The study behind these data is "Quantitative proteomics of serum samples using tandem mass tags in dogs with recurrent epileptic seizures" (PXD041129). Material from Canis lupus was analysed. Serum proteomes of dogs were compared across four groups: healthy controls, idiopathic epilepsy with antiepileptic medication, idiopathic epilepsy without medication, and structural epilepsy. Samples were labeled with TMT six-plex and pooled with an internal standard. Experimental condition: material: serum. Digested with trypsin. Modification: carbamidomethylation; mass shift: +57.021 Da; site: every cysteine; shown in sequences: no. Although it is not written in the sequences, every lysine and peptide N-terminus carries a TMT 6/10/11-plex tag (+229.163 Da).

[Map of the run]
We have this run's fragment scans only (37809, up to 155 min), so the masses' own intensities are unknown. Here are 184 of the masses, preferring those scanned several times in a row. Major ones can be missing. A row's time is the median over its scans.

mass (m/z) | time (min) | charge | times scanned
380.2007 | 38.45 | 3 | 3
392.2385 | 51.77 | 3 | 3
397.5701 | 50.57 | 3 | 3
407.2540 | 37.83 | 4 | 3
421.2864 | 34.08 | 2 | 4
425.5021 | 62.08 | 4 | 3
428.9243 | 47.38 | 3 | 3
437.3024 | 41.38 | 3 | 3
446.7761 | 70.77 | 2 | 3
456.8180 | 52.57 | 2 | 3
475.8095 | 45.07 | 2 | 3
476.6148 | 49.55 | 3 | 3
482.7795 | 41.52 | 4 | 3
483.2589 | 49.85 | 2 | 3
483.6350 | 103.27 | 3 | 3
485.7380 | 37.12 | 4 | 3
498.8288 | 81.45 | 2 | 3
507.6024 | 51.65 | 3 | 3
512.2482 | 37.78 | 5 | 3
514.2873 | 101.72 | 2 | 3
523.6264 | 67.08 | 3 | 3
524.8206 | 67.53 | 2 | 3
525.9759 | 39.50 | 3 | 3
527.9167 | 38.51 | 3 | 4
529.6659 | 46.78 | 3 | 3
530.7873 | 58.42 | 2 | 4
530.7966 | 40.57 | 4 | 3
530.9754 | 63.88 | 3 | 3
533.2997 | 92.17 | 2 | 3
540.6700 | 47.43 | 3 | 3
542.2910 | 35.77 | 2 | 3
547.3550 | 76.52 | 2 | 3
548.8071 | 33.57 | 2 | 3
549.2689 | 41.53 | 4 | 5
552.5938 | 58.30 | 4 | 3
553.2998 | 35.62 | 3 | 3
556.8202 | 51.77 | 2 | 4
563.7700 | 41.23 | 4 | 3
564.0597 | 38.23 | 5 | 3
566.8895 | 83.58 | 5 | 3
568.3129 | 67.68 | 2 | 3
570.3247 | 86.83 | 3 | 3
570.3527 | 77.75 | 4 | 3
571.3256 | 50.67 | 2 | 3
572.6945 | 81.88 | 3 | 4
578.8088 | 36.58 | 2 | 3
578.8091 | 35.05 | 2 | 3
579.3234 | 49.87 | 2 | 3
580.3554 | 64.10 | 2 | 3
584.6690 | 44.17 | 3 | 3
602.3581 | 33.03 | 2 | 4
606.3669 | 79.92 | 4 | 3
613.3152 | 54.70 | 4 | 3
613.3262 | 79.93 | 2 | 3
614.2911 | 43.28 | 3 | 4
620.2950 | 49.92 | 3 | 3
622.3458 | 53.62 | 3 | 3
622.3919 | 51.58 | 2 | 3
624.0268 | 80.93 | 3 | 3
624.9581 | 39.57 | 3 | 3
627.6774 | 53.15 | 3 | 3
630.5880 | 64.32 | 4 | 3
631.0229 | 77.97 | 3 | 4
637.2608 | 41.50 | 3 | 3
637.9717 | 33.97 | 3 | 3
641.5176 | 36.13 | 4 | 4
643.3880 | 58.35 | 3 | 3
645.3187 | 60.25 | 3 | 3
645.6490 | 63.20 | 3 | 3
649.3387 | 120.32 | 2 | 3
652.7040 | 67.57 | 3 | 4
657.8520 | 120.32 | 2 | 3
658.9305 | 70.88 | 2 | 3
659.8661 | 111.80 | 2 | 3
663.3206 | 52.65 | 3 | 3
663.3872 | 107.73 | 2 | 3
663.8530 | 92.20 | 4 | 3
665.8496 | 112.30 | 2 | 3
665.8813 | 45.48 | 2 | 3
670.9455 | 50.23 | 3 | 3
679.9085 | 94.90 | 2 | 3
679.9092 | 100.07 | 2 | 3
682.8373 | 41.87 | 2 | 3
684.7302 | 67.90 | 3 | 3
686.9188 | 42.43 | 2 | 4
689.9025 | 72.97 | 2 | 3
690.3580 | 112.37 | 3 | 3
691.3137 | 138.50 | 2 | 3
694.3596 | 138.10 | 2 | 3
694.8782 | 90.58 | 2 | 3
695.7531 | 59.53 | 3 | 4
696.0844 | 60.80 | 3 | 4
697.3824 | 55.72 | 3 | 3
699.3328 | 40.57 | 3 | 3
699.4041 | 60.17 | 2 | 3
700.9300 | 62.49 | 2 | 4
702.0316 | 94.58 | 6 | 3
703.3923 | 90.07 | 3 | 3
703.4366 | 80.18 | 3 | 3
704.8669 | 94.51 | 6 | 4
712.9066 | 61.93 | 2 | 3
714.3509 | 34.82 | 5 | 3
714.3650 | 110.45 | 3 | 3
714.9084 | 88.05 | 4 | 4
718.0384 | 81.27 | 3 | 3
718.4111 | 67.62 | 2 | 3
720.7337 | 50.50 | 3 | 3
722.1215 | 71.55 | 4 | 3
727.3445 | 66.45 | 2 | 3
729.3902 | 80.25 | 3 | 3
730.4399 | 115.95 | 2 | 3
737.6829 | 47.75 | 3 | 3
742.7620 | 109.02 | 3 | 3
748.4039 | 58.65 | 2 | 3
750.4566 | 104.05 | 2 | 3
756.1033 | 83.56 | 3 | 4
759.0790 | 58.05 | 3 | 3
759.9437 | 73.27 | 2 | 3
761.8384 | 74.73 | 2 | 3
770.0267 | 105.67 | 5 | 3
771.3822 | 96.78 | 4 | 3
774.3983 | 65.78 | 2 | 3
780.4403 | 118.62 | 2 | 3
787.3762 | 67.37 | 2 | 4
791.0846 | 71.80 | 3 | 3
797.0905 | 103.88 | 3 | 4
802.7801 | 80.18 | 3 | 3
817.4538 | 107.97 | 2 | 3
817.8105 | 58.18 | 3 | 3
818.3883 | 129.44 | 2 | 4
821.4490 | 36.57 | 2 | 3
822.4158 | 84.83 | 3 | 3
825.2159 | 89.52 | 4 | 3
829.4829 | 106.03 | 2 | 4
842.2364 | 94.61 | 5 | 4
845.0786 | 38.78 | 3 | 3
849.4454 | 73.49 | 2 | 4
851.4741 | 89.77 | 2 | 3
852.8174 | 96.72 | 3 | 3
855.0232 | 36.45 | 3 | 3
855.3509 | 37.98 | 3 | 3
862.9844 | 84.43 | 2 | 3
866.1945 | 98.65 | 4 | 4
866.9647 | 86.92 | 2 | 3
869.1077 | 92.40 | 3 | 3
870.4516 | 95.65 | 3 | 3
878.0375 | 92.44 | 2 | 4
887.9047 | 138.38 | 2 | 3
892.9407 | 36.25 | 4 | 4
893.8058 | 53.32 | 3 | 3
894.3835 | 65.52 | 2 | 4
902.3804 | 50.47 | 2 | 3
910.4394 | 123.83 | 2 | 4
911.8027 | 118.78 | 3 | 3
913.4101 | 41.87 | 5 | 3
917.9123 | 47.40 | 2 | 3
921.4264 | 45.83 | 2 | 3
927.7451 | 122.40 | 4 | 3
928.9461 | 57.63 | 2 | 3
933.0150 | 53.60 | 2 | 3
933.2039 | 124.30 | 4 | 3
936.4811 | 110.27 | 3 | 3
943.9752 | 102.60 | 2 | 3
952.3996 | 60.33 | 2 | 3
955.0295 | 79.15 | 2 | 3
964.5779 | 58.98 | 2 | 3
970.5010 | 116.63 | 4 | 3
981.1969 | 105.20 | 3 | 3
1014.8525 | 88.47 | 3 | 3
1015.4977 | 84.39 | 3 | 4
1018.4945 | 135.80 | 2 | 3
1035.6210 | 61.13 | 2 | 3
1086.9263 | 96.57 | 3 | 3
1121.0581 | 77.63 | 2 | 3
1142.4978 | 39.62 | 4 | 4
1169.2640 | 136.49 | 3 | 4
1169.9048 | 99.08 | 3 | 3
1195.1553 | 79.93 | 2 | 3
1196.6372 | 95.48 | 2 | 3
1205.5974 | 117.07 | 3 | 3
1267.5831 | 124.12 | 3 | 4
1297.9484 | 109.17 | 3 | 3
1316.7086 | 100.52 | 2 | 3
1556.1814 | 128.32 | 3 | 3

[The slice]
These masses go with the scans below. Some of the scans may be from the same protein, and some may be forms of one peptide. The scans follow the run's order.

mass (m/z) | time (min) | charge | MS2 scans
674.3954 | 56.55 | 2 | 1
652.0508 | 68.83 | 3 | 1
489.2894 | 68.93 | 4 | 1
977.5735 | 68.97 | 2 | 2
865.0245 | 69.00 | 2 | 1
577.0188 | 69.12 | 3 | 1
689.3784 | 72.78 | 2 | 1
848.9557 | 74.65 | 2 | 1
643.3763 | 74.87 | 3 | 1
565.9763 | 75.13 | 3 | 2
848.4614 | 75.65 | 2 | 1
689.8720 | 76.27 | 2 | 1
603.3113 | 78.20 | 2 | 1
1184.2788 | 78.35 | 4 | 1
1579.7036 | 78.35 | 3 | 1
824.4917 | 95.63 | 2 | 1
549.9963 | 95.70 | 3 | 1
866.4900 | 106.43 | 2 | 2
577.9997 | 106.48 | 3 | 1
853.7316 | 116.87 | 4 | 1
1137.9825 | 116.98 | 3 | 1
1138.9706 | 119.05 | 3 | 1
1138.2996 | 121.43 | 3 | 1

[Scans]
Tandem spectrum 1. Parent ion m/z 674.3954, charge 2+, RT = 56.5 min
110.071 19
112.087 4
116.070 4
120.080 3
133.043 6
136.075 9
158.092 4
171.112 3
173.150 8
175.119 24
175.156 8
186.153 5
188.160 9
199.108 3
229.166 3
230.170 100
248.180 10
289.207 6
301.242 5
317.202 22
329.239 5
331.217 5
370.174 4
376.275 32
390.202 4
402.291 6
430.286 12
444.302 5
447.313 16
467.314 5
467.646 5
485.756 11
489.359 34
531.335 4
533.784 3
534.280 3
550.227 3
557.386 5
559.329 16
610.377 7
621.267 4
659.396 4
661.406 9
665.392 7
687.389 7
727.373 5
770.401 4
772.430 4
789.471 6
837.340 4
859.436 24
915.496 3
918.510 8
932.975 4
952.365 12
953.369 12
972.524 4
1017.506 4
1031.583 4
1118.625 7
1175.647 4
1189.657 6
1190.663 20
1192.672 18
Plausible peptides: {"SIEQGDLK": "99%"}
Protein: Pregnancy zone protein-like (LOC611458, A0A8C0NZB9)
Peak assignments:
376.28: y1+
489.36: y2+
661.41: y4+
789.47: y5+
918.51: y6+
317.20: b1+
430.29: b2+
559.33: b3+
687.39: b4+
859.44: b6+
972.52: b7+
289.21: a1+
402.29: a2+
531.34: a3+
659.40: a4+
665.39: prec-H2O++
230.17: intact tag

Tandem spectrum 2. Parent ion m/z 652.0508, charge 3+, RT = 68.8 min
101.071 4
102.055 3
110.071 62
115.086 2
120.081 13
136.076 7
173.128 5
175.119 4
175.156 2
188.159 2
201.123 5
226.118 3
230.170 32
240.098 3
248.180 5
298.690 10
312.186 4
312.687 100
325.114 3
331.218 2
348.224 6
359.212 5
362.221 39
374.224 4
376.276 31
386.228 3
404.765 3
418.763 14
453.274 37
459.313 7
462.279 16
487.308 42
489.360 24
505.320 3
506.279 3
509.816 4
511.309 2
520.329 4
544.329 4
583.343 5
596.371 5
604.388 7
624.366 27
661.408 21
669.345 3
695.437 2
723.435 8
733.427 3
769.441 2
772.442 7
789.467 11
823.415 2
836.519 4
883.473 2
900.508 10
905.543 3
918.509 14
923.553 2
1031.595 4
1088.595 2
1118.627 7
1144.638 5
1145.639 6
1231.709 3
Compared with scan 1, the neutral mass is about 606.35 Da heavier. Recurring here: that scan's y1+, y2+, y4+, y5+ and y6+. Shifted by that mass: that scan's b1+ to 923.55 (b7+ here).
Plausible peptides: {"SGIHVLSIEQGDLK": "99%"}
Protein: Pregnancy zone protein-like (LOC611458, A0A8C0NZB9)
Peak assignments:
376.28: y1+
489.36: y2+
604.39: y3+
661.41: y4+
789.47: y5+
918.51: y6+
1031.60: y7+
1118.63: y8+
1231.71: y9+
374.22: b2+
487.31: b3+
624.37: b4+
312.69: b4++
723.44: b5+
362.22: b5++
836.52: b6+
418.76: b6++
923.55: b7+
462.28: b7++
583.34: b9++
772.44: y5-NH3+
386.23: y5-H2O++
905.54: b7-H2O+
453.27: b7-H2O++
509.82: b8-H2O++
459.31: a3+
596.37: a4+
695.44: a5+
173.13: int(LS-CO)
201.12: int(LS)
101.07: immonium Q
102.06: immonium E
110.07: immonium H
230.17: intact tag

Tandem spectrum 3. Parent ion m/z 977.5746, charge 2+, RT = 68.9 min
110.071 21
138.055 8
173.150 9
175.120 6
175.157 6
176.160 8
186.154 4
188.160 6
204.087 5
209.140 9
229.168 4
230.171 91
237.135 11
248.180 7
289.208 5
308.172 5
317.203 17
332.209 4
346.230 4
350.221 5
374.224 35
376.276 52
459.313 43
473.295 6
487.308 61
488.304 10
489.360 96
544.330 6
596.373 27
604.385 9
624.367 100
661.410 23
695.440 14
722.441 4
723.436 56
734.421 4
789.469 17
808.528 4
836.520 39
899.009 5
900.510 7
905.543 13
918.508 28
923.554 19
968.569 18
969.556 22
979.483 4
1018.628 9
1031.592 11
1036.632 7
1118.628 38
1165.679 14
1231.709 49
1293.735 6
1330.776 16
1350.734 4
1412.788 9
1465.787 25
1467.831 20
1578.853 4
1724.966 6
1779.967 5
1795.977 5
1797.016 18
Same neutral mass as scan 2, at another charge and at about the same time. Shared peaks include scan 2's y2+, y3+, y4+, y5+, y6+, y7+, y8+ and y9+.
Plausible peptides: {"SGIHVLSIEQGDLK": "99%"}
Protein: Pregnancy zone protein-like (LOC611458, A0A8C0NZB9)
Peak assignments:
376.28: y1+
489.36: y2+
604.39: y3+
661.41: y4+
789.47: y5+
918.51: y6+
1031.59: y7+
1118.63: y8+
1231.71: y9+
1330.78: y10+
1467.83: y11+
734.42: y11++
317.20: b1+
374.22: b2+
487.31: b3+
624.37: b4+
723.44: b5+
836.52: b6+
923.55: b7+
1036.63: b8+
1165.68: b9+
1293.74: b10+
1465.79: b12+
1578.85: b13+
900.51: y6-H2O+
905.54: b7-H2O+
1018.63: b8-H2O+
289.21: a1+
346.23: a2+
459.31: a3+
596.37: a4+
695.44: a5+
808.53: a6+
968.57: prec-H2O++
209.14: int(HV-CO)
237.14: int(HV)
308.17: int(GIH)
350.22: int(IHV)
110.07: immonium H
230.17: intact tag

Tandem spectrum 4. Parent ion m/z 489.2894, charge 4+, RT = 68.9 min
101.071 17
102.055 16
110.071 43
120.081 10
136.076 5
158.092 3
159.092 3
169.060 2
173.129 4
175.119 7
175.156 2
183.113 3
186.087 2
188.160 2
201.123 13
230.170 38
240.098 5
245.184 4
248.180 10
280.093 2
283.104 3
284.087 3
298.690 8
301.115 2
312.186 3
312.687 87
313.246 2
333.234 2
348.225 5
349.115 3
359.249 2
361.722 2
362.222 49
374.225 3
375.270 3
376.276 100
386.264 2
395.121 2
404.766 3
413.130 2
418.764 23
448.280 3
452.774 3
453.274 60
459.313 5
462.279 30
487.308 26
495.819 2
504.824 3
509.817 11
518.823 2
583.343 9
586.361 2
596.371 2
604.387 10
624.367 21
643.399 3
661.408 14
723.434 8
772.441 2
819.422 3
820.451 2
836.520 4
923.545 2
Same neutral mass as scan 2, at another charge and at about the same time. Shared peaks include scan 2's b6+, b6++, b7+, b7++, b9++, y1+, y3+ and y4+.
Plausible peptides: {"SGIHVLSIEQGDLK": "99%"}
Protein: Pregnancy zone protein-like (LOC611458, A0A8C0NZB9)
Peak assignments:
376.28: y1+
245.18: y2++
604.39: y3+
661.41: y4+
374.23: b2+
487.31: b3+
624.37: b4+
312.69: b4++
723.43: b5+
362.22: b5++
836.52: b6+
418.76: b6++
923.55: b7+
462.28: b7++
518.82: b8++
583.34: b9++
359.25: y1-NH3+
643.40: y4-H2O+
772.44: y5-NH3+
453.27: b7-H2O++
509.82: b8-H2O++
459.31: a3+
596.37: a4+
158.09: int(QG-CO)
173.13: int(LS-CO)
183.11: int(LS-H2O)
186.09: int(QG)
201.12: int(LS)
301.12: int(QGD)
101.07: immonium Q
102.06: immonium E
110.07: immonium H
230.17: intact tag

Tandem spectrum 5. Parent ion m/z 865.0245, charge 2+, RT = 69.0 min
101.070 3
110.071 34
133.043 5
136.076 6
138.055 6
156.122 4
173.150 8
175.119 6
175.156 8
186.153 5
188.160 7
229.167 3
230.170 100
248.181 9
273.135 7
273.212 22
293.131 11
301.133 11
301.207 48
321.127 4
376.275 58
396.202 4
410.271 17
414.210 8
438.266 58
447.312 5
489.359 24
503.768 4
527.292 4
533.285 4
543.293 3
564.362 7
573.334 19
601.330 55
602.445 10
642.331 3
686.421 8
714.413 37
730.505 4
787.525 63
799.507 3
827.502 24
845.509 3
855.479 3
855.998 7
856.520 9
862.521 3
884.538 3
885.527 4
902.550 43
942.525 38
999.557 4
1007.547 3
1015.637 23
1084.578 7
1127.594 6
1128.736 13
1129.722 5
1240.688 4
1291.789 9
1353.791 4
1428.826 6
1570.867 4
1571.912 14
Plausible peptides: {"AHYILN[Deamidated]GQILK": "99%"}
Protein: Pregnancy zone protein-like (LOC611458, A0A8C0NZB9)
Peak assignments:
376.28: y1+
489.36: y2+
602.45: y3+
730.51: y4+
787.53: y5+
902.55: y6+
1015.64: y7+
1291.79: y9+
301.21: b1+
438.27: b2+
601.33: b3+
714.41: b4+
827.50: b5+
942.53: b6+
1127.59: b8+
1240.69: b9+
885.53: y6-NH3+
273.21: a1+
410.27: a2+
573.33: a3+
686.42: a4+
799.51: a5+
856.52: prec-NH3++
101.07: immonium Q
110.07: immonium H
136.08: immonium Y
230.17: intact tag

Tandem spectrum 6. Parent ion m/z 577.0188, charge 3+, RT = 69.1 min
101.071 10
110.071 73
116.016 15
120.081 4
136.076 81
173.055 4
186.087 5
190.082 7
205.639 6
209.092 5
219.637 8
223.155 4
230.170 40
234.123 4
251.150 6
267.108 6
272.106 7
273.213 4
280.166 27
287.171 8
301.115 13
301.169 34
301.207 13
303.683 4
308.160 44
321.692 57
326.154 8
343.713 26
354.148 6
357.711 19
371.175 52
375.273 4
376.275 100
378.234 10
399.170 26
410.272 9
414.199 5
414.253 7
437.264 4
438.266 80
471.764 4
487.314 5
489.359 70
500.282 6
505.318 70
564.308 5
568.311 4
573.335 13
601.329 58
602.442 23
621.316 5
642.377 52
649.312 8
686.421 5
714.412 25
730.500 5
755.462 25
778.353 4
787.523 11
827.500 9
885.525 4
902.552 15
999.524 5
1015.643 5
The same neutral mass as scan 5, at another charge and at about the same time. Recurring here: scan 5's b5+, y1+, y2+, y3+, y4+, y5+, y6+ and y7+.
Plausible peptides: {"AHYILN[Deamidated]GQILK": "99%"}
Protein: Pregnancy zone protein-like (LOC611458, A0A8C0NZB9)
Peak assignments:
376.28: y1+
489.36: y2+
602.44: y3+
730.50: y4+
787.52: y5+
902.55: y6+
1015.64: y7+
301.21: b1+
438.27: b2+
219.64: b2++
601.33: b3+
301.17: b3++
714.41: b4+
357.71: b4++
827.50: b5+
414.25: b5++
471.76: b6++
500.28: b7++
564.31: b8++
885.53: y6-NH3+
273.21: a1+
410.27: a2+
573.34: a3+
686.42: a4+
173.06: int(N[Deamidated]G)
186.09: int(GQ)
301.12: int(N[Deamidated]GQ)
414.20: int(LN[Deamidated]GQ)
101.07: immonium Q
110.07: immonium H
136.08: immonium Y
230.17: intact tag

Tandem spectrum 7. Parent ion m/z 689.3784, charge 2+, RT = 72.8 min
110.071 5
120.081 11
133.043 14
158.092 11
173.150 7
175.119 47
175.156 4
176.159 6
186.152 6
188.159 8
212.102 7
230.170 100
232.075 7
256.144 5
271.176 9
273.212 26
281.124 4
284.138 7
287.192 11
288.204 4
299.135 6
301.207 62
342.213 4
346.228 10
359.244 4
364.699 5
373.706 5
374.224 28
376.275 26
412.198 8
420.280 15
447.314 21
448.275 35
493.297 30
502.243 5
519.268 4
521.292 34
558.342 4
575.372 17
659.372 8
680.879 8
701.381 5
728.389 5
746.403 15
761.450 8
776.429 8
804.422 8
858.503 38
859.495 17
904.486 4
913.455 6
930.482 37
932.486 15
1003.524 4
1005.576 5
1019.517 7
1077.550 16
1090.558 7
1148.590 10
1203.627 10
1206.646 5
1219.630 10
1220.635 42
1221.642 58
Plausible peptides: {"AFPNSLCALR": "99%"}
Protein: Pregnancy zone protein-like (LOC611458, A0A8C0NZB9)
Peak assignments:
175.12: y1+
288.20: y2+
359.24: y3+
519.27: y4+
930.48: y8+
1077.55: y9+
301.21: b1+
448.28: b2+
659.37: b4+
746.40: b5+
859.50: b6+
1019.52: b7+
1090.56: b8+
1203.63: b9+
158.09: y1-NH3+
271.18: y2-NH3+
342.21: y3-NH3+
502.24: y4-NH3+
701.38: y6-H2O+
913.46: y8-NH3+
728.39: b5-H2O+
273.21: a1+
420.28: a2+
281.12: int(PNS-H2O)
299.14: int(PNS)
120.08: immonium F
133.04: immonium C(cam)
230.17: intact tag
Likely interfering peptide: GSFPWQAK (2+), giving b2+ 374.22, y1+ 376.28, y2+ 447.31, b3+ 521.29, y3+ 575.37, y4+ 761.45, b5+ 804.42, y5+ 858.50, b6+ 932.49, b7+ 1003.52, y6+ 1005.58

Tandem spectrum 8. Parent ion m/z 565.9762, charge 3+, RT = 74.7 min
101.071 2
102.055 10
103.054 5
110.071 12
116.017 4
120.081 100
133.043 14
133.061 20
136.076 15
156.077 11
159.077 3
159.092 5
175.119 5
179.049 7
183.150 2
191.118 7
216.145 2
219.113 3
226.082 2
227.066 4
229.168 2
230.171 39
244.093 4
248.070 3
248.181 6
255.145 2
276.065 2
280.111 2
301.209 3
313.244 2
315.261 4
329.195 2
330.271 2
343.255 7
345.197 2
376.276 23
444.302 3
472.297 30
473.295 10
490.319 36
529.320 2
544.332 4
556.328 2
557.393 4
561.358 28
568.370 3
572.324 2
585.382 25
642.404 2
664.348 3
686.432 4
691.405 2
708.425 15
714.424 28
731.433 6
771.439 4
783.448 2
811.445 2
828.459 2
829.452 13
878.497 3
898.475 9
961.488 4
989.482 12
Plausible peptides: {"LEIENCFANK": "99%"}
Protein: Pregnancy zone protein-like (LOC611458, A0A8C0NZB9)
Peak assignments:
376.28: y1+
490.32: y2+
561.36: y3+
708.43: y4+
343.26: b1+
472.30: b2+
585.38: b3+
714.42: b4+
473.30: y2-NH3+
544.33: y3-NH3+
691.41: y4-NH3+
811.45: b5-NH3+
315.26: a1+
444.30: a2+
686.43: a4+
191.12: int(FA-CO)
219.11: int(FA)
226.08: int(EN-H2O)
244.09: int(EN)
102.06: immonium E
120.08: immonium F
133.04: immonium C(cam)
230.17: intact tag

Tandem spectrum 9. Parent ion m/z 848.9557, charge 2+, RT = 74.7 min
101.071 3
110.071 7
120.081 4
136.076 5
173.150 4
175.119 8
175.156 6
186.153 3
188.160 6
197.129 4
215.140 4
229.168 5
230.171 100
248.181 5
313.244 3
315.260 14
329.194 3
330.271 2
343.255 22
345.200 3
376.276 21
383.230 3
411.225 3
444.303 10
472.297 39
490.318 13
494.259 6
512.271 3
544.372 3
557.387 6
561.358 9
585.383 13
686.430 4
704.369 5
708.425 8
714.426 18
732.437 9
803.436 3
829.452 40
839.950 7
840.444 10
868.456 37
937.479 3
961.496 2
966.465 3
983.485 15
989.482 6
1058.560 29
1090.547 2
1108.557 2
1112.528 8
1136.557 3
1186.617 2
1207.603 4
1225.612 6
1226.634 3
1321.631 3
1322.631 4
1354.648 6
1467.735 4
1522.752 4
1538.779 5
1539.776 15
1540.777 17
Against scan 8, this peptide measures about 0.99 Da heavier. The peaks in common include scan 8's b1+, b2+, b3+, b4+, y1+, y2+, y3+ and y4+.
Plausible peptides: {"LEIEN[Deamidated]CFANK": "99%"}
Protein: Pregnancy zone protein-like (LOC611458, A0A8C0NZB9)
Peak assignments:
376.28: y1+
490.32: y2+
561.36: y3+
708.43: y4+
868.46: y5+
983.49: y6+
1112.53: y7+
1225.61: y8+
1354.65: y9+
343.26: b1+
472.30: b2+
585.38: b3+
714.43: b4+
829.45: b5+
989.48: b6+
1136.56: b7+
1321.63: b9+
966.47: y6-NH3+
315.26: a1+
444.30: a2+
557.39: a3+
686.43: a4+
1108.56: a7+
839.95: prec-H2O++
840.44: prec-NH3++
120.08: immonium F
230.17: intact tag
1322.63: b9+ 13C

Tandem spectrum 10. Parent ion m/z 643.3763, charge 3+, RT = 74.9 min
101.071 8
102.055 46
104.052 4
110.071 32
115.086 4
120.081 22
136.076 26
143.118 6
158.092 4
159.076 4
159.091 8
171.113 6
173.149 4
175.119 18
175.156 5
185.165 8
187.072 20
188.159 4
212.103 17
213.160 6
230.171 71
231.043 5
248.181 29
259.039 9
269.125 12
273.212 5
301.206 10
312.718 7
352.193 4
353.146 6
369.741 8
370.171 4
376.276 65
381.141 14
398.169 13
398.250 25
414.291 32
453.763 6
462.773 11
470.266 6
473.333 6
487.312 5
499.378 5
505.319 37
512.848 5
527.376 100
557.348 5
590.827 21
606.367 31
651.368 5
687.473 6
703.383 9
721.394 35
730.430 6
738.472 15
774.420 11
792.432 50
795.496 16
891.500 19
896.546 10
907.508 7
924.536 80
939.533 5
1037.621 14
Plausible peptides: {"AILPNGEIVADTEK": "99%"}
Protein: Pregnancy zone protein-like (LOC611458, A0A8C0NZB9)
Peak assignments:
376.28: y1+
505.32: y2+
606.37: y3+
721.39: y4+
792.43: y5+
891.50: y6+
301.21: b1+
414.29: b2+
527.38: b3+
738.47: b5+
795.50: b6+
924.54: b7+
1037.62: b8+
487.31: y2-H2O+
703.38: y4-H2O+
352.19: y4-H2O++
774.42: y5-H2O+
907.51: b7-NH3+
273.21: a1+
499.38: a3+
896.55: a7+
143.12: int(VA-CO)
159.08: int(GE-CO)
171.11: int(VA)
185.17: int(IV-CO)
187.07: int(GE)
212.10: int(PN)
213.16: int(IV)
269.13: int(PNG)
398.17: int(PNGE)
102.06: immonium E
230.17: intact tag

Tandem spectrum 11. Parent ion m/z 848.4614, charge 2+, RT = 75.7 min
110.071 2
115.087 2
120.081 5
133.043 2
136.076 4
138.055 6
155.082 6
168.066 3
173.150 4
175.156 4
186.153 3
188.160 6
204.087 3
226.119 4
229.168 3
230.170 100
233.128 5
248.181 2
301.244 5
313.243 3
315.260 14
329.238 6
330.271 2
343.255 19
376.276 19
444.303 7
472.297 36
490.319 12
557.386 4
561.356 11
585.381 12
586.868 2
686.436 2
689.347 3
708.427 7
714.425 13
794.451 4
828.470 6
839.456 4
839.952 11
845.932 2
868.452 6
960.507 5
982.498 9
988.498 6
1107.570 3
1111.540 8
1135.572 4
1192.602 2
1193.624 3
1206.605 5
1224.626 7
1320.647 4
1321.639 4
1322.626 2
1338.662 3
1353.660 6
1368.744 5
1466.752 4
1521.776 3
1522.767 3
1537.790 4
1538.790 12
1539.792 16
Same neutral mass as scan 8, in a different charge state. Recurring here: scan 8's b1+, b2+, b3+, b4+, y1+, y2+, y3+ and y4+.
Plausible peptides: {"LEIENCFANK": "99%"}
Protein: Pregnancy zone protein-like (LOC611458, A0A8C0NZB9)
Peak assignments:
376.28: y1+
490.32: y2+
561.36: y3+
708.43: y4+
868.45: y5+
982.50: y6+
1111.54: y7+
1224.63: y8+
1353.66: y9+
343.26: b1+
472.30: b2+
585.38: b3+
714.43: b4+
828.47: b5+
988.50: b6+
1135.57: b7+
1206.61: b8+
1320.65: b9+
315.26: a1+
444.30: a2+
557.39: a3+
960.51: a6+
1107.57: a7+
839.46: prec-H2O++
839.95: prec-NH3++
120.08: immonium F
133.04: immonium C(cam)
230.17: intact tag
1321.64: b9+ 13C

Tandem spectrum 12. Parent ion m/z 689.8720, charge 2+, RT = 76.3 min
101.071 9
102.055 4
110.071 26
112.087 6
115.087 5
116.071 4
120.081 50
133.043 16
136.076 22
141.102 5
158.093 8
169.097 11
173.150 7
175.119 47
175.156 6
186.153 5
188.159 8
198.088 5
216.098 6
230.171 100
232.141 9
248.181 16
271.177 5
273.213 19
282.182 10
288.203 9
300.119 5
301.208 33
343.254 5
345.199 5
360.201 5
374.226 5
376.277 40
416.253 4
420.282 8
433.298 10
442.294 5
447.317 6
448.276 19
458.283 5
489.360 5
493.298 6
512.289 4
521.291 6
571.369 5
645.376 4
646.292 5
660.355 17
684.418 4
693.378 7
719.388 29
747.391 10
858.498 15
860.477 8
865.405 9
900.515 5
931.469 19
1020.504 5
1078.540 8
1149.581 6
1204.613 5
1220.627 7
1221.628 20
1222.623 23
Against scan 7, the neutral mass is about 0.99 Da heavier. Recurring here: that scan's b1+, b2+, y1+ and y2+. Moved by the same mass: that scan's b4+ to 660.36, b5+ to 747.39, b6+ to 860.48, b7+ to 1020.50, y8+ to 931.47.
Plausible peptides: {"AFPN[Deamidated]SLCALR": "99%"}
Protein: Pregnancy zone protein-like (LOC611458, A0A8C0NZB9)
Peak assignments:
175.12: y1+
288.20: y2+
719.39: y6+
360.20: y6++
931.47: y8+
1078.54: y9+
301.21: b1+
448.28: b2+
660.36: b4+
747.39: b5+
860.48: b6+
1020.50: b7+
158.09: y1-NH3+
271.18: y2-NH3+
273.21: a1+
420.28: a2+
300.12: int(PN[Deamidated]S)
112.09: immonium R-NH3
120.08: immonium F
133.04: immonium C(cam)
230.17: intact tag

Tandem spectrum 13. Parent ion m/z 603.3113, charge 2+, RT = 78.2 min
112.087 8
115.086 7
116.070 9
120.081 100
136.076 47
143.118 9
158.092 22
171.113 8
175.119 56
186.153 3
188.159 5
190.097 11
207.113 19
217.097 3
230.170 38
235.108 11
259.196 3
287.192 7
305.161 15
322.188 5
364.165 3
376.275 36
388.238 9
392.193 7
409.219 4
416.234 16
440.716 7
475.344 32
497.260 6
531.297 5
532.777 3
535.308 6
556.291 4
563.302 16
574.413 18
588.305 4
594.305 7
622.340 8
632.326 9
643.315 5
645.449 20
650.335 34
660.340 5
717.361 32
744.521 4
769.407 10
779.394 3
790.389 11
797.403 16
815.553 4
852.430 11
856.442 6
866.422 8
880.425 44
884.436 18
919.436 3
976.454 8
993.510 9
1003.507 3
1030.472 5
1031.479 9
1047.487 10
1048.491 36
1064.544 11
Plausible peptides: {"GEFSFSFR": "99%"}
Protein: Pregnancy zone protein-like (LOC611458, A0A8C0NZB9)
Peak assignments:
175.12: y1+
322.19: y2+
409.22: y3+
556.29: y4+
643.32: y5+
790.39: y6+
919.44: y7+
287.19: b1+
416.23: b2+
563.30: b3+
650.34: b4+
797.40: b5+
884.44: b6+
158.09: y1-NH3+
305.16: y2-NH3+
392.19: y3-NH3+
632.33: b4-H2O+
779.39: b5-H2O+
866.42: b6-H2O+
259.20: a1+
388.24: a2+
535.31: a3+
622.34: a4+
769.41: a5+
856.44: a6+
594.31: prec-H2O++
207.11: int(FS-CO)
217.10: int(FS-H2O)
235.11: int(FS)
112.09: immonium R-NH3
120.08: immonium F
230.17: intact tag

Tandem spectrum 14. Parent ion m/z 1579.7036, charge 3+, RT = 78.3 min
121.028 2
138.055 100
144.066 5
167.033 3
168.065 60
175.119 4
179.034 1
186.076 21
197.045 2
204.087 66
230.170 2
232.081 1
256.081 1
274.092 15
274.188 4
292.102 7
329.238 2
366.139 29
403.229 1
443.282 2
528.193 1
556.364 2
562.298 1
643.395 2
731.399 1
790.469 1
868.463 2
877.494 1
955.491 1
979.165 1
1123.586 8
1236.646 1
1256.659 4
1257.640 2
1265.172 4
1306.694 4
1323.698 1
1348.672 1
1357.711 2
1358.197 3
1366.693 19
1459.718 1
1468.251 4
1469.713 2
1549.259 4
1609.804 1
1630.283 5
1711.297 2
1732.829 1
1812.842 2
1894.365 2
Plausible peptides: {"VNLSFSSNQSLPASHTNLEVR carrying about 2206 Da of N-glycan of unsettled composition, taking the precursor as the M+2 isotope peak": "90%"}
Protein: Pregnancy zone protein-like (LOC611458, A0A8C0NZB9)
Peak assignments:
175.12: y1+
274.19: y2+
403.23: y3+
731.40: y6+
868.46: y7+
955.49: y8+
1123.59: y10+
562.30: y10++
1323.70: y12+
329.24: b1+
443.28: b2+
556.36: b3+
643.40: b4+
790.47: b5+
877.49: b6+
138.06: HexNAc fragment
144.07: HexNAc fragment
168.07: HexNAc-2H2O
186.08: HexNAc-H2O
204.09: HexNAc
274.09: NeuAc-H2O
292.10: NeuAc
366.14: HexHexNAc
528.19: Hex2HexNAc
979.17: Y2+++
1265.17: Y0++
1366.69: Y1++
1468.25: Y2++
1549.26: Y3++
1630.28: Y4++
1711.30: Y5++
230.17: intact tag

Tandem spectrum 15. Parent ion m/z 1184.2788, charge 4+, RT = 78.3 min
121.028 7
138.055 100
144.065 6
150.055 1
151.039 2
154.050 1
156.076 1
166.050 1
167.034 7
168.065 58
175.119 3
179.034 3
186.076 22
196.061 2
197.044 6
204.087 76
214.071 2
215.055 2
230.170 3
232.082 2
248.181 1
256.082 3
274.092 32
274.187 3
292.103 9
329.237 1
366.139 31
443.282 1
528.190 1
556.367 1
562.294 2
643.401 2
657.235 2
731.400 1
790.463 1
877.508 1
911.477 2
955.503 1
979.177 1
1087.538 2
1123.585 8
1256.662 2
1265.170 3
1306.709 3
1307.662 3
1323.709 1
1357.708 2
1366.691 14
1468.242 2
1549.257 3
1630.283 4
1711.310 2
Plausible peptides: {"VNLSFSSNQSLPASHTNLEVR with an N-glycan of composition HexNAc4Hex5NeuAc2 (+2204.772 Da) (unlocalised)": "90%"}
Protein: Pregnancy zone protein-like (LOC611458, A0A8C0NZB9)
Peak assignments:
175.12: y1+
274.19: y2+
731.40: y6+
955.50: y8+
1123.59: y10+
562.29: y10++
1323.71: y12+
329.24: b1+
443.28: b2+
556.37: b3+
643.40: b4+
790.46: b5+
877.51: b6+
138.06: HexNAc fragment
144.07: HexNAc fragment
168.07: HexNAc-2H2O
186.08: HexNAc-H2O
204.09: HexNAc
274.09: NeuAc-H2O
292.10: NeuAc
366.14: HexHexNAc
528.19: Hex2HexNAc
657.24: HexHexNAcNeuAc
911.48: Y1+++
979.18: Y2+++
1265.17: Y0++
1366.69: Y1++
1468.24: Y2++
1549.26: Y3++
1630.28: Y4++
1711.31: Y5++
230.17: intact tag

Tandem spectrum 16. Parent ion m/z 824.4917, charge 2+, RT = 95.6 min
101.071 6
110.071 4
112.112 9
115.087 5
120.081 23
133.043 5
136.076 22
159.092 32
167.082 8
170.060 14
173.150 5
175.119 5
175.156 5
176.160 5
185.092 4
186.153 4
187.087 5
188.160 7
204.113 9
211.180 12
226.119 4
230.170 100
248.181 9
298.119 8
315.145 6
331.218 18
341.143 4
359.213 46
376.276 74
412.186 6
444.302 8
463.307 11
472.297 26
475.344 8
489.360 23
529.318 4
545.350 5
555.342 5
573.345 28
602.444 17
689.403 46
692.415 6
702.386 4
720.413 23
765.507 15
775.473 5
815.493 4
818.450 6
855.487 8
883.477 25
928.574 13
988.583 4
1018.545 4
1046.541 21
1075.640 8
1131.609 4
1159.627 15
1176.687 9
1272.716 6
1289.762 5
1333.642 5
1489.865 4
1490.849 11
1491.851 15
Plausible peptides: {"ELTFYYLIK": "99%"}
Protein: Pregnancy zone protein-like (LOC611458, A0A8C0NZB9)
Peak assignments:
376.28: y1+
489.36: y2+
602.44: y3+
765.51: y4+
928.57: y5+
1075.64: y6+
1176.69: y7+
1289.76: y8+
359.21: b1+
472.30: b2+
573.35: b3+
720.41: b4+
883.48: b5+
1046.54: b6+
1159.63: b7+
1272.72: b8+
331.22: a1+
444.30: a2+
545.35: a3+
692.42: a4+
855.49: a5+
1018.55: a6+
815.49: prec-H2O++
412.19: int(TFY)
120.08: immonium F
136.08: immonium Y
230.17: intact tag

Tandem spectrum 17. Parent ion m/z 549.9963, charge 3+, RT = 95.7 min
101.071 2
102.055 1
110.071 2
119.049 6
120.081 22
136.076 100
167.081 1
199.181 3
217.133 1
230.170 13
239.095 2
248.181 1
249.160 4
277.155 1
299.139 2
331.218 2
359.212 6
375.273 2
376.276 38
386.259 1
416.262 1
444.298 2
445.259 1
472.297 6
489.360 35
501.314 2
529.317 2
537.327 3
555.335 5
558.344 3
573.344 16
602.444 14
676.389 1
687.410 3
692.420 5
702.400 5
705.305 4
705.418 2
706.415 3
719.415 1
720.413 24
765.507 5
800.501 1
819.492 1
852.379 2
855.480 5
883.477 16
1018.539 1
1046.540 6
The same neutral mass as scan 16, in a different charge state and at about the same time. Recurring here: that scan's b3+, b4+, b5+, b6+, y1+, y2+, y3+ and y4+.
Plausible peptides: {"ELTFYYLIK": "99%"}
Protein: Pregnancy zone protein-like (LOC611458, A0A8C0NZB9)
Peak assignments:
376.28: y1+
489.36: y2+
602.44: y3+
765.51: y4+
359.21: b1+
472.30: b2+
573.34: b3+
720.41: b4+
883.48: b5+
1046.54: b6+
555.34: b3-H2O+
702.40: b4-H2O+
331.22: a1+
444.30: a2+
692.42: a4+
855.48: a5+
1018.54: a6+
249.16: int(YL-CO)
277.16: int(YL)
102.06: immonium E
120.08: immonium F
136.08: immonium Y
230.17: intact tag

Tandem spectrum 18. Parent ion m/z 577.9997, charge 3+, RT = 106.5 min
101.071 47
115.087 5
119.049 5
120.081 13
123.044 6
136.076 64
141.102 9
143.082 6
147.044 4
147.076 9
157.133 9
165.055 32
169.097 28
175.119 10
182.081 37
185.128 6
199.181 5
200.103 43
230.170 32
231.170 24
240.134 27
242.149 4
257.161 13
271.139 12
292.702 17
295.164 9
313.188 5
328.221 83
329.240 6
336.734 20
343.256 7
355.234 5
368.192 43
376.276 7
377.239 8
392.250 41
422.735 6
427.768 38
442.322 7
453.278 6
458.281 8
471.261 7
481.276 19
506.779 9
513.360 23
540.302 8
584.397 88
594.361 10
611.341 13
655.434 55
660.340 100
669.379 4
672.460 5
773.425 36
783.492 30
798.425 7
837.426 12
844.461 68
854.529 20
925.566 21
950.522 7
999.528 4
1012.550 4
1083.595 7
Plausible peptides: {"VESDIAPAAQLLIY": "90%"}
Protein: Pregnancy zone protein-like (LOC611458, A0A8C0NZB9)
Peak assignments:
182.08: y1+
295.16: y2+
329.24: b1+
458.28: b2+
660.34: b4+
773.43: b5+
844.46: b6+
1012.55: b8+
1083.60: b9+
240.13: int(APA)
271.14: int(AAQ)
313.19: int(AQL)
355.23: int(QLL)
368.19: int(PAAQ)
481.28: int(PAAQL)
594.36: int(PAAQLL)
101.07: immonium Q
136.08: immonium Y
230.17: intact tag

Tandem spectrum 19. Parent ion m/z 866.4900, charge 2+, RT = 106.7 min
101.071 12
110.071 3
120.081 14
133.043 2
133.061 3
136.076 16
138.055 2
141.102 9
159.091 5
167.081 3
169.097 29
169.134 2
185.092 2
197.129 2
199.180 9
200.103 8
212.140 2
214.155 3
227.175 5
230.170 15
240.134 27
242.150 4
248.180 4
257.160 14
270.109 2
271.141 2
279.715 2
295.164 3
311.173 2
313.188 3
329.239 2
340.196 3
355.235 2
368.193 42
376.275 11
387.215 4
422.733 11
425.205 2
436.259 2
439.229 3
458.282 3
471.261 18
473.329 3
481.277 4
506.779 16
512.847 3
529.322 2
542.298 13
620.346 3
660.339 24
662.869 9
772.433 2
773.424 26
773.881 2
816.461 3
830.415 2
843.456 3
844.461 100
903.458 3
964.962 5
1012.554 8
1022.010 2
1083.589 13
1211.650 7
Same neutral mass as scan 18, at another charge and at about the same time. The peaks in common include scan 18's b1+, b2+, b4+, b5+, b6+, b8+, b9+ and y2+.
Plausible peptides: {"VESDIAPAAQLLIY": "99%"}
Protein: Pregnancy zone protein-like (LOC611458, A0A8C0NZB9)
Peak assignments:
295.16: y2+
329.24: b1+
458.28: b2+
660.34: b4+
773.42: b5+
844.46: b6+
1012.55: b8+
1083.59: b9+
1211.65: b10+
240.13: int(APA)
271.14: int(AAQ)
311.17: int(APAA)
313.19: int(AQL)
355.24: int(QLL)
368.19: int(PAAQ)
481.28: int(PAAQL)
101.07: immonium Q
136.08: immonium Y
230.17: intact tag

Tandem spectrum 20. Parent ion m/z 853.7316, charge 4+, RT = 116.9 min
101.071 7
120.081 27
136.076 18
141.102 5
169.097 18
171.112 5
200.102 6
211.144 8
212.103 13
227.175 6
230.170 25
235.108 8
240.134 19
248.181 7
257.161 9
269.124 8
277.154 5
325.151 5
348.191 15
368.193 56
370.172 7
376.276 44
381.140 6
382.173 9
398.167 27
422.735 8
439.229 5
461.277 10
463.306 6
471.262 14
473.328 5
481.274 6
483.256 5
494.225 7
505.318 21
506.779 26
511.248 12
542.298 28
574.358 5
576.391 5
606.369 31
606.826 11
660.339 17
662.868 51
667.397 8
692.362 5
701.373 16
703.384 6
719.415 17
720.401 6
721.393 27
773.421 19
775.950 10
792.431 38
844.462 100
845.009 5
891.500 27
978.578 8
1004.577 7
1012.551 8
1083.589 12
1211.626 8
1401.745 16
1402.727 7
Relative to scan 10, this peptide measures about 1483.79 Da heavier. Shared peaks include scan 10's y1+, y2+, y3+, y4+, y5+ and y6+.
Plausible peptides: {"VESDIAPAAQLLIYAILPNGEIVADTEK": "99%"}
Protein: Pregnancy zone protein-like (LOC611458, A0A8C0NZB9)
Peak assignments:
376.28: y1+
505.32: y2+
606.37: y3+
721.39: y4+
792.43: y5+
891.50: y6+
1004.58: y7+
1401.75: y11+
701.37: y11++
660.34: b4+
773.42: b5+
844.46: b6+
1012.55: b8+
1083.59: b9+
703.38: y4-H2O+
692.36: y11-H2O++
141.10: int(AP-CO)
169.10: int(AP)
171.11: int(VA)
200.10: int(AQ)
211.14: int(LP)
212.10: int(PN)
227.18: int(LL)
235.11: int(YA)
240.13: int(APA)
269.12: int(PNG)
277.15: int(IY)
348.19: int(IYA)
368.19: int(PAAQ)
398.17: int(PNGE)
461.28: int(LIYA)
481.27: int(PAAQL)
511.25: int(PNGEI)
101.07: immonium Q
136.08: immonium Y
230.17: intact tag

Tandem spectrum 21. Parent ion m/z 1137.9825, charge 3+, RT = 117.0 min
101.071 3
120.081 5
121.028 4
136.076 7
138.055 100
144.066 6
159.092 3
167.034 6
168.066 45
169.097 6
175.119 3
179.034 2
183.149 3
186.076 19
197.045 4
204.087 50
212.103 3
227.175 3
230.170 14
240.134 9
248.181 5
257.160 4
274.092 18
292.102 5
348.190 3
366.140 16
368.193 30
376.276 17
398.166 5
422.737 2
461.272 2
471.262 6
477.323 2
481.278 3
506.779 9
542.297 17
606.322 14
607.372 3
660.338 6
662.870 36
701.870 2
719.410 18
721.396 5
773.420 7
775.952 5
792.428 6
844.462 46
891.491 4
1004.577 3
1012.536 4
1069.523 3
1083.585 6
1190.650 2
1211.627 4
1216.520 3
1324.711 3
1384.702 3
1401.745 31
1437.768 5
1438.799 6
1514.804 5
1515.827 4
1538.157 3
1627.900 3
The same neutral mass as scan 20, at another charge and at about the same time. Shared peaks include scan 20's b8+, b9+, y1+, y4+, y5+, y6+, y7+ and y11+.
Plausible peptides: {"VESDIAPAAQLLIYAILPNGEIVADTEK": "90%"}
Protein: Pregnancy zone protein-like (LOC611458, A0A8C0NZB9)
Peak assignments:
376.28: y1+
721.40: y4+
792.43: y5+
891.49: y6+
1004.58: y7+
1190.65: y9+
1401.75: y11+
1514.80: y12+
1627.90: y13+
660.34: b4+
773.42: b5+
844.46: b6+
1012.54: b8+
1083.59: b9+
1211.63: b10+
1324.71: b11+
1384.70: y11-NH3+
240.13: int(APA)
348.19: int(IYA)
368.19: int(PAAQ)
398.17: int(PNGE)
461.27: int(LIYA)
481.28: int(PAAQL)
101.07: immonium Q
136.08: immonium Y
230.17: intact tag

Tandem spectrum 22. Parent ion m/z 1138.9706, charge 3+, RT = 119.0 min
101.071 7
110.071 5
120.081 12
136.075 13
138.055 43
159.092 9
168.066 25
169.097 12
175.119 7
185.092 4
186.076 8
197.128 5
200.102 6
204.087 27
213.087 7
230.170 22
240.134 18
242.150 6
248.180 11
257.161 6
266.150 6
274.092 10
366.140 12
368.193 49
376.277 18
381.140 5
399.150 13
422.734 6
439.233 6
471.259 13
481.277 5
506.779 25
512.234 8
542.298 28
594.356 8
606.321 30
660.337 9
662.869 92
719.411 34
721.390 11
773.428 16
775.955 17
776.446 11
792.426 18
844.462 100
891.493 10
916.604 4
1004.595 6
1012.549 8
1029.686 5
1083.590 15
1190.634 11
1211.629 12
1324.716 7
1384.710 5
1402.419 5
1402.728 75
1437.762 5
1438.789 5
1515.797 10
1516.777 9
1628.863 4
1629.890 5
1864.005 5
Plausible peptides: {"VESDIAPAAQLLIYAILPN[Deamidated]GEIVADTEK at M+2": "90%"}
Protein: Pregnancy zone protein-like (LOC611458, A0A8C0NZB9)
Peak assignments:
376.28: y1+
721.39: y4+
792.43: y5+
891.49: y6+
1004.60: y7+
1190.63: y9+
1402.73: y11+
1515.80: y12+
1628.86: y13+
660.34: b4+
773.43: b5+
844.46: b6+
1012.55: b8+
1083.59: b9+
1211.63: b10+
1324.72: b11+
1384.71: y11-H2O+
240.13: int(APA)
368.19: int(PAAQ)
399.15: int(PN[Deamidated]GE)
481.28: int(PAAQL)
512.23: int(PN[Deamidated]GEI)
594.36: int(PAAQLL)
101.07: immonium Q
136.08: immonium Y
230.17: intact tag

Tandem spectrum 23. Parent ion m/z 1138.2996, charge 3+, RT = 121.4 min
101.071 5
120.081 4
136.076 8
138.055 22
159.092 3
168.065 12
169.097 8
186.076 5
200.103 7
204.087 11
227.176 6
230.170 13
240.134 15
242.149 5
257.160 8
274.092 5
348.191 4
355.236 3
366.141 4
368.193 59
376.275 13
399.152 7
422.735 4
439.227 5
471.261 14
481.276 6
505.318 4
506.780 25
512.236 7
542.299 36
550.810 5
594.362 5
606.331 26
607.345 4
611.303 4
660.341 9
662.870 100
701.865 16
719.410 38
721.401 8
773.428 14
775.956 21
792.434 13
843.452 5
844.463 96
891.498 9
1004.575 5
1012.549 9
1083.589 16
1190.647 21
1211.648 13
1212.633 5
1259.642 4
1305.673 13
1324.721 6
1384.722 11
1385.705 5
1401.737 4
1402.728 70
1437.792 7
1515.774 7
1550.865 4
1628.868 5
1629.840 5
Compared with scan 21, the neutral mass is about 0.95 Da heavier. Recurring here: that scan's b10+, b11+, y1+, y4+, y5+, y6+, y7+ and y9+.
Plausible peptides: {"VESDIAPAAQLLIYAILPN[Deamidated]GEIVADTEK": "99%"}
Protein: Pregnancy zone protein-like (LOC611458, A0A8C0NZB9)
Peak assignments:
376.28: y1+
505.32: y2+
721.40: y4+
792.43: y5+
891.50: y6+
1004.58: y7+
1190.65: y9+
1305.67: y10+
1402.73: y11+
701.87: y11++
660.34: b4+
773.43: b5+
844.46: b6+
1012.55: b8+
1083.59: b9+
1211.65: b10+
1324.72: b11+
1384.72: y11-H2O+
1385.71: y11-NH3+
169.10: int(AP)
200.10: int(AQ)
227.18: int(LL)
240.13: int(APA)
242.15: int(QL)
348.19: int(IYA)
355.24: int(QLL)
368.19: int(PAAQ)
399.15: int(PN[Deamidated]GE)
481.28: int(PAAQL)
512.24: int(PN[Deamidated]GEI)
594.36: int(PAAQLL)
611.30: int(PN[Deamidated]GEIV)
101.07: immonium Q
136.08: immonium Y
230.17: intact tag

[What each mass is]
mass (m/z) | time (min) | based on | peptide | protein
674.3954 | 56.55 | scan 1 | SIEQGDLK | Pregnancy zone protein-like (A0A8C0NZB9)
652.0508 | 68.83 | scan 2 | SGIHVLSIEQGDLK | Pregnancy zone protein-like (A0A8C0NZB9)
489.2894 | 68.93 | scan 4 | SGIHVLSIEQGDLK | Pregnancy zone protein-like (A0A8C0NZB9)
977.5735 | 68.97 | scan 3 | SGIHVLSIEQGDLK | Pregnancy zone protein-like (A0A8C0NZB9)
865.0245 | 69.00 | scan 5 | AHYILN[Deamidated]GQILK | Pregnancy zone protein-like (A0A8C0NZB9)
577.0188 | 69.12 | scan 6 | AHYILN[Deamidated]GQILK | Pregnancy zone protein-like (A0A8C0NZB9)
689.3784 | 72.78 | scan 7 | AFPNSLCALR | Pregnancy zone protein-like (A0A8C0NZB9)
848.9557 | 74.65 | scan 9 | LEIEN[Deamidated]CFANK | Pregnancy zone protein-like (A0A8C0NZB9)
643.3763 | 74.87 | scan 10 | AILPNGEIVADTEK | Pregnancy zone protein-like (A0A8C0NZB9)
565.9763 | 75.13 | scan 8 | LEIENCFANK | Pregnancy zone protein-like (A0A8C0NZB9)
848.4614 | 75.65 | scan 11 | LEIENCFANK | Pregnancy zone protein-like (A0A8C0NZB9)
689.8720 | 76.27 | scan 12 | AFPN[Deamidated]SLCALR | Pregnancy zone protein-like (A0A8C0NZB9)
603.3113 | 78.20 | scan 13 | GEFSFSFR | Pregnancy zone protein-like (A0A8C0NZB9)
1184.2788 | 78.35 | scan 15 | VNLSFSSNQSLPASHTNLEVR + an N-glycan of composition HexNAc4Hex5NeuAc2 (+2204.772 Da) (site open) | Pregnancy zone protein-like (A0A8C0NZB9)
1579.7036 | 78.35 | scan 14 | VNLSFSSNQSLPASHTNLEVR, glycosylated (about 2206 Da of glycan, composition uncertain), taking the precursor as the M+2 isotope peak | Pregnancy zone protein-like (A0A8C0NZB9)
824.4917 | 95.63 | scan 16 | ELTFYYLIK | Pregnancy zone protein-like (A0A8C0NZB9)
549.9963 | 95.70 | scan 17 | ELTFYYLIK | Pregnancy zone protein-like (A0A8C0NZB9)
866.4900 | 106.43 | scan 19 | VESDIAPAAQLLIY | Pregnancy zone protein-like (A0A8C0NZB9)
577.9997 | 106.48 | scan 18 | VESDIAPAAQLLIY | Pregnancy zone protein-like (A0A8C0NZB9)
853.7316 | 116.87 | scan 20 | VESDIAPAAQLLIYAILPNGEIVADTEK | Pregnancy zone protein-like (A0A8C0NZB9)
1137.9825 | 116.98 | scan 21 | VESDIAPAAQLLIYAILPNGEIVADTEK | Pregnancy zone protein-like (A0A8C0NZB9)
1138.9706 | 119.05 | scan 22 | VESDIAPAAQLLIYAILPN[Deamidated]GEIVADTEK at M+2 | Pregnancy zone protein-like (A0A8C0NZB9)
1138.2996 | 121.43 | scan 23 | VESDIAPAAQLLIYAILPN[Deamidated]GEIVADTEK | Pregnancy zone protein-like (A0A8C0NZB9)

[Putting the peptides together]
- Scans 1, 2, 3, 4, 5, 6, 7, 8, 9, 10, 11, 12, 13, 14, 15, 16, 17, 18, 19, 20, 21, 22 and 23: 11 peptides of Pregnancy zone protein-like (LOC611458, A0A8C0NZB9). These scans cover residues 475-485, 489-497 and 505-595 of its 1478 residues.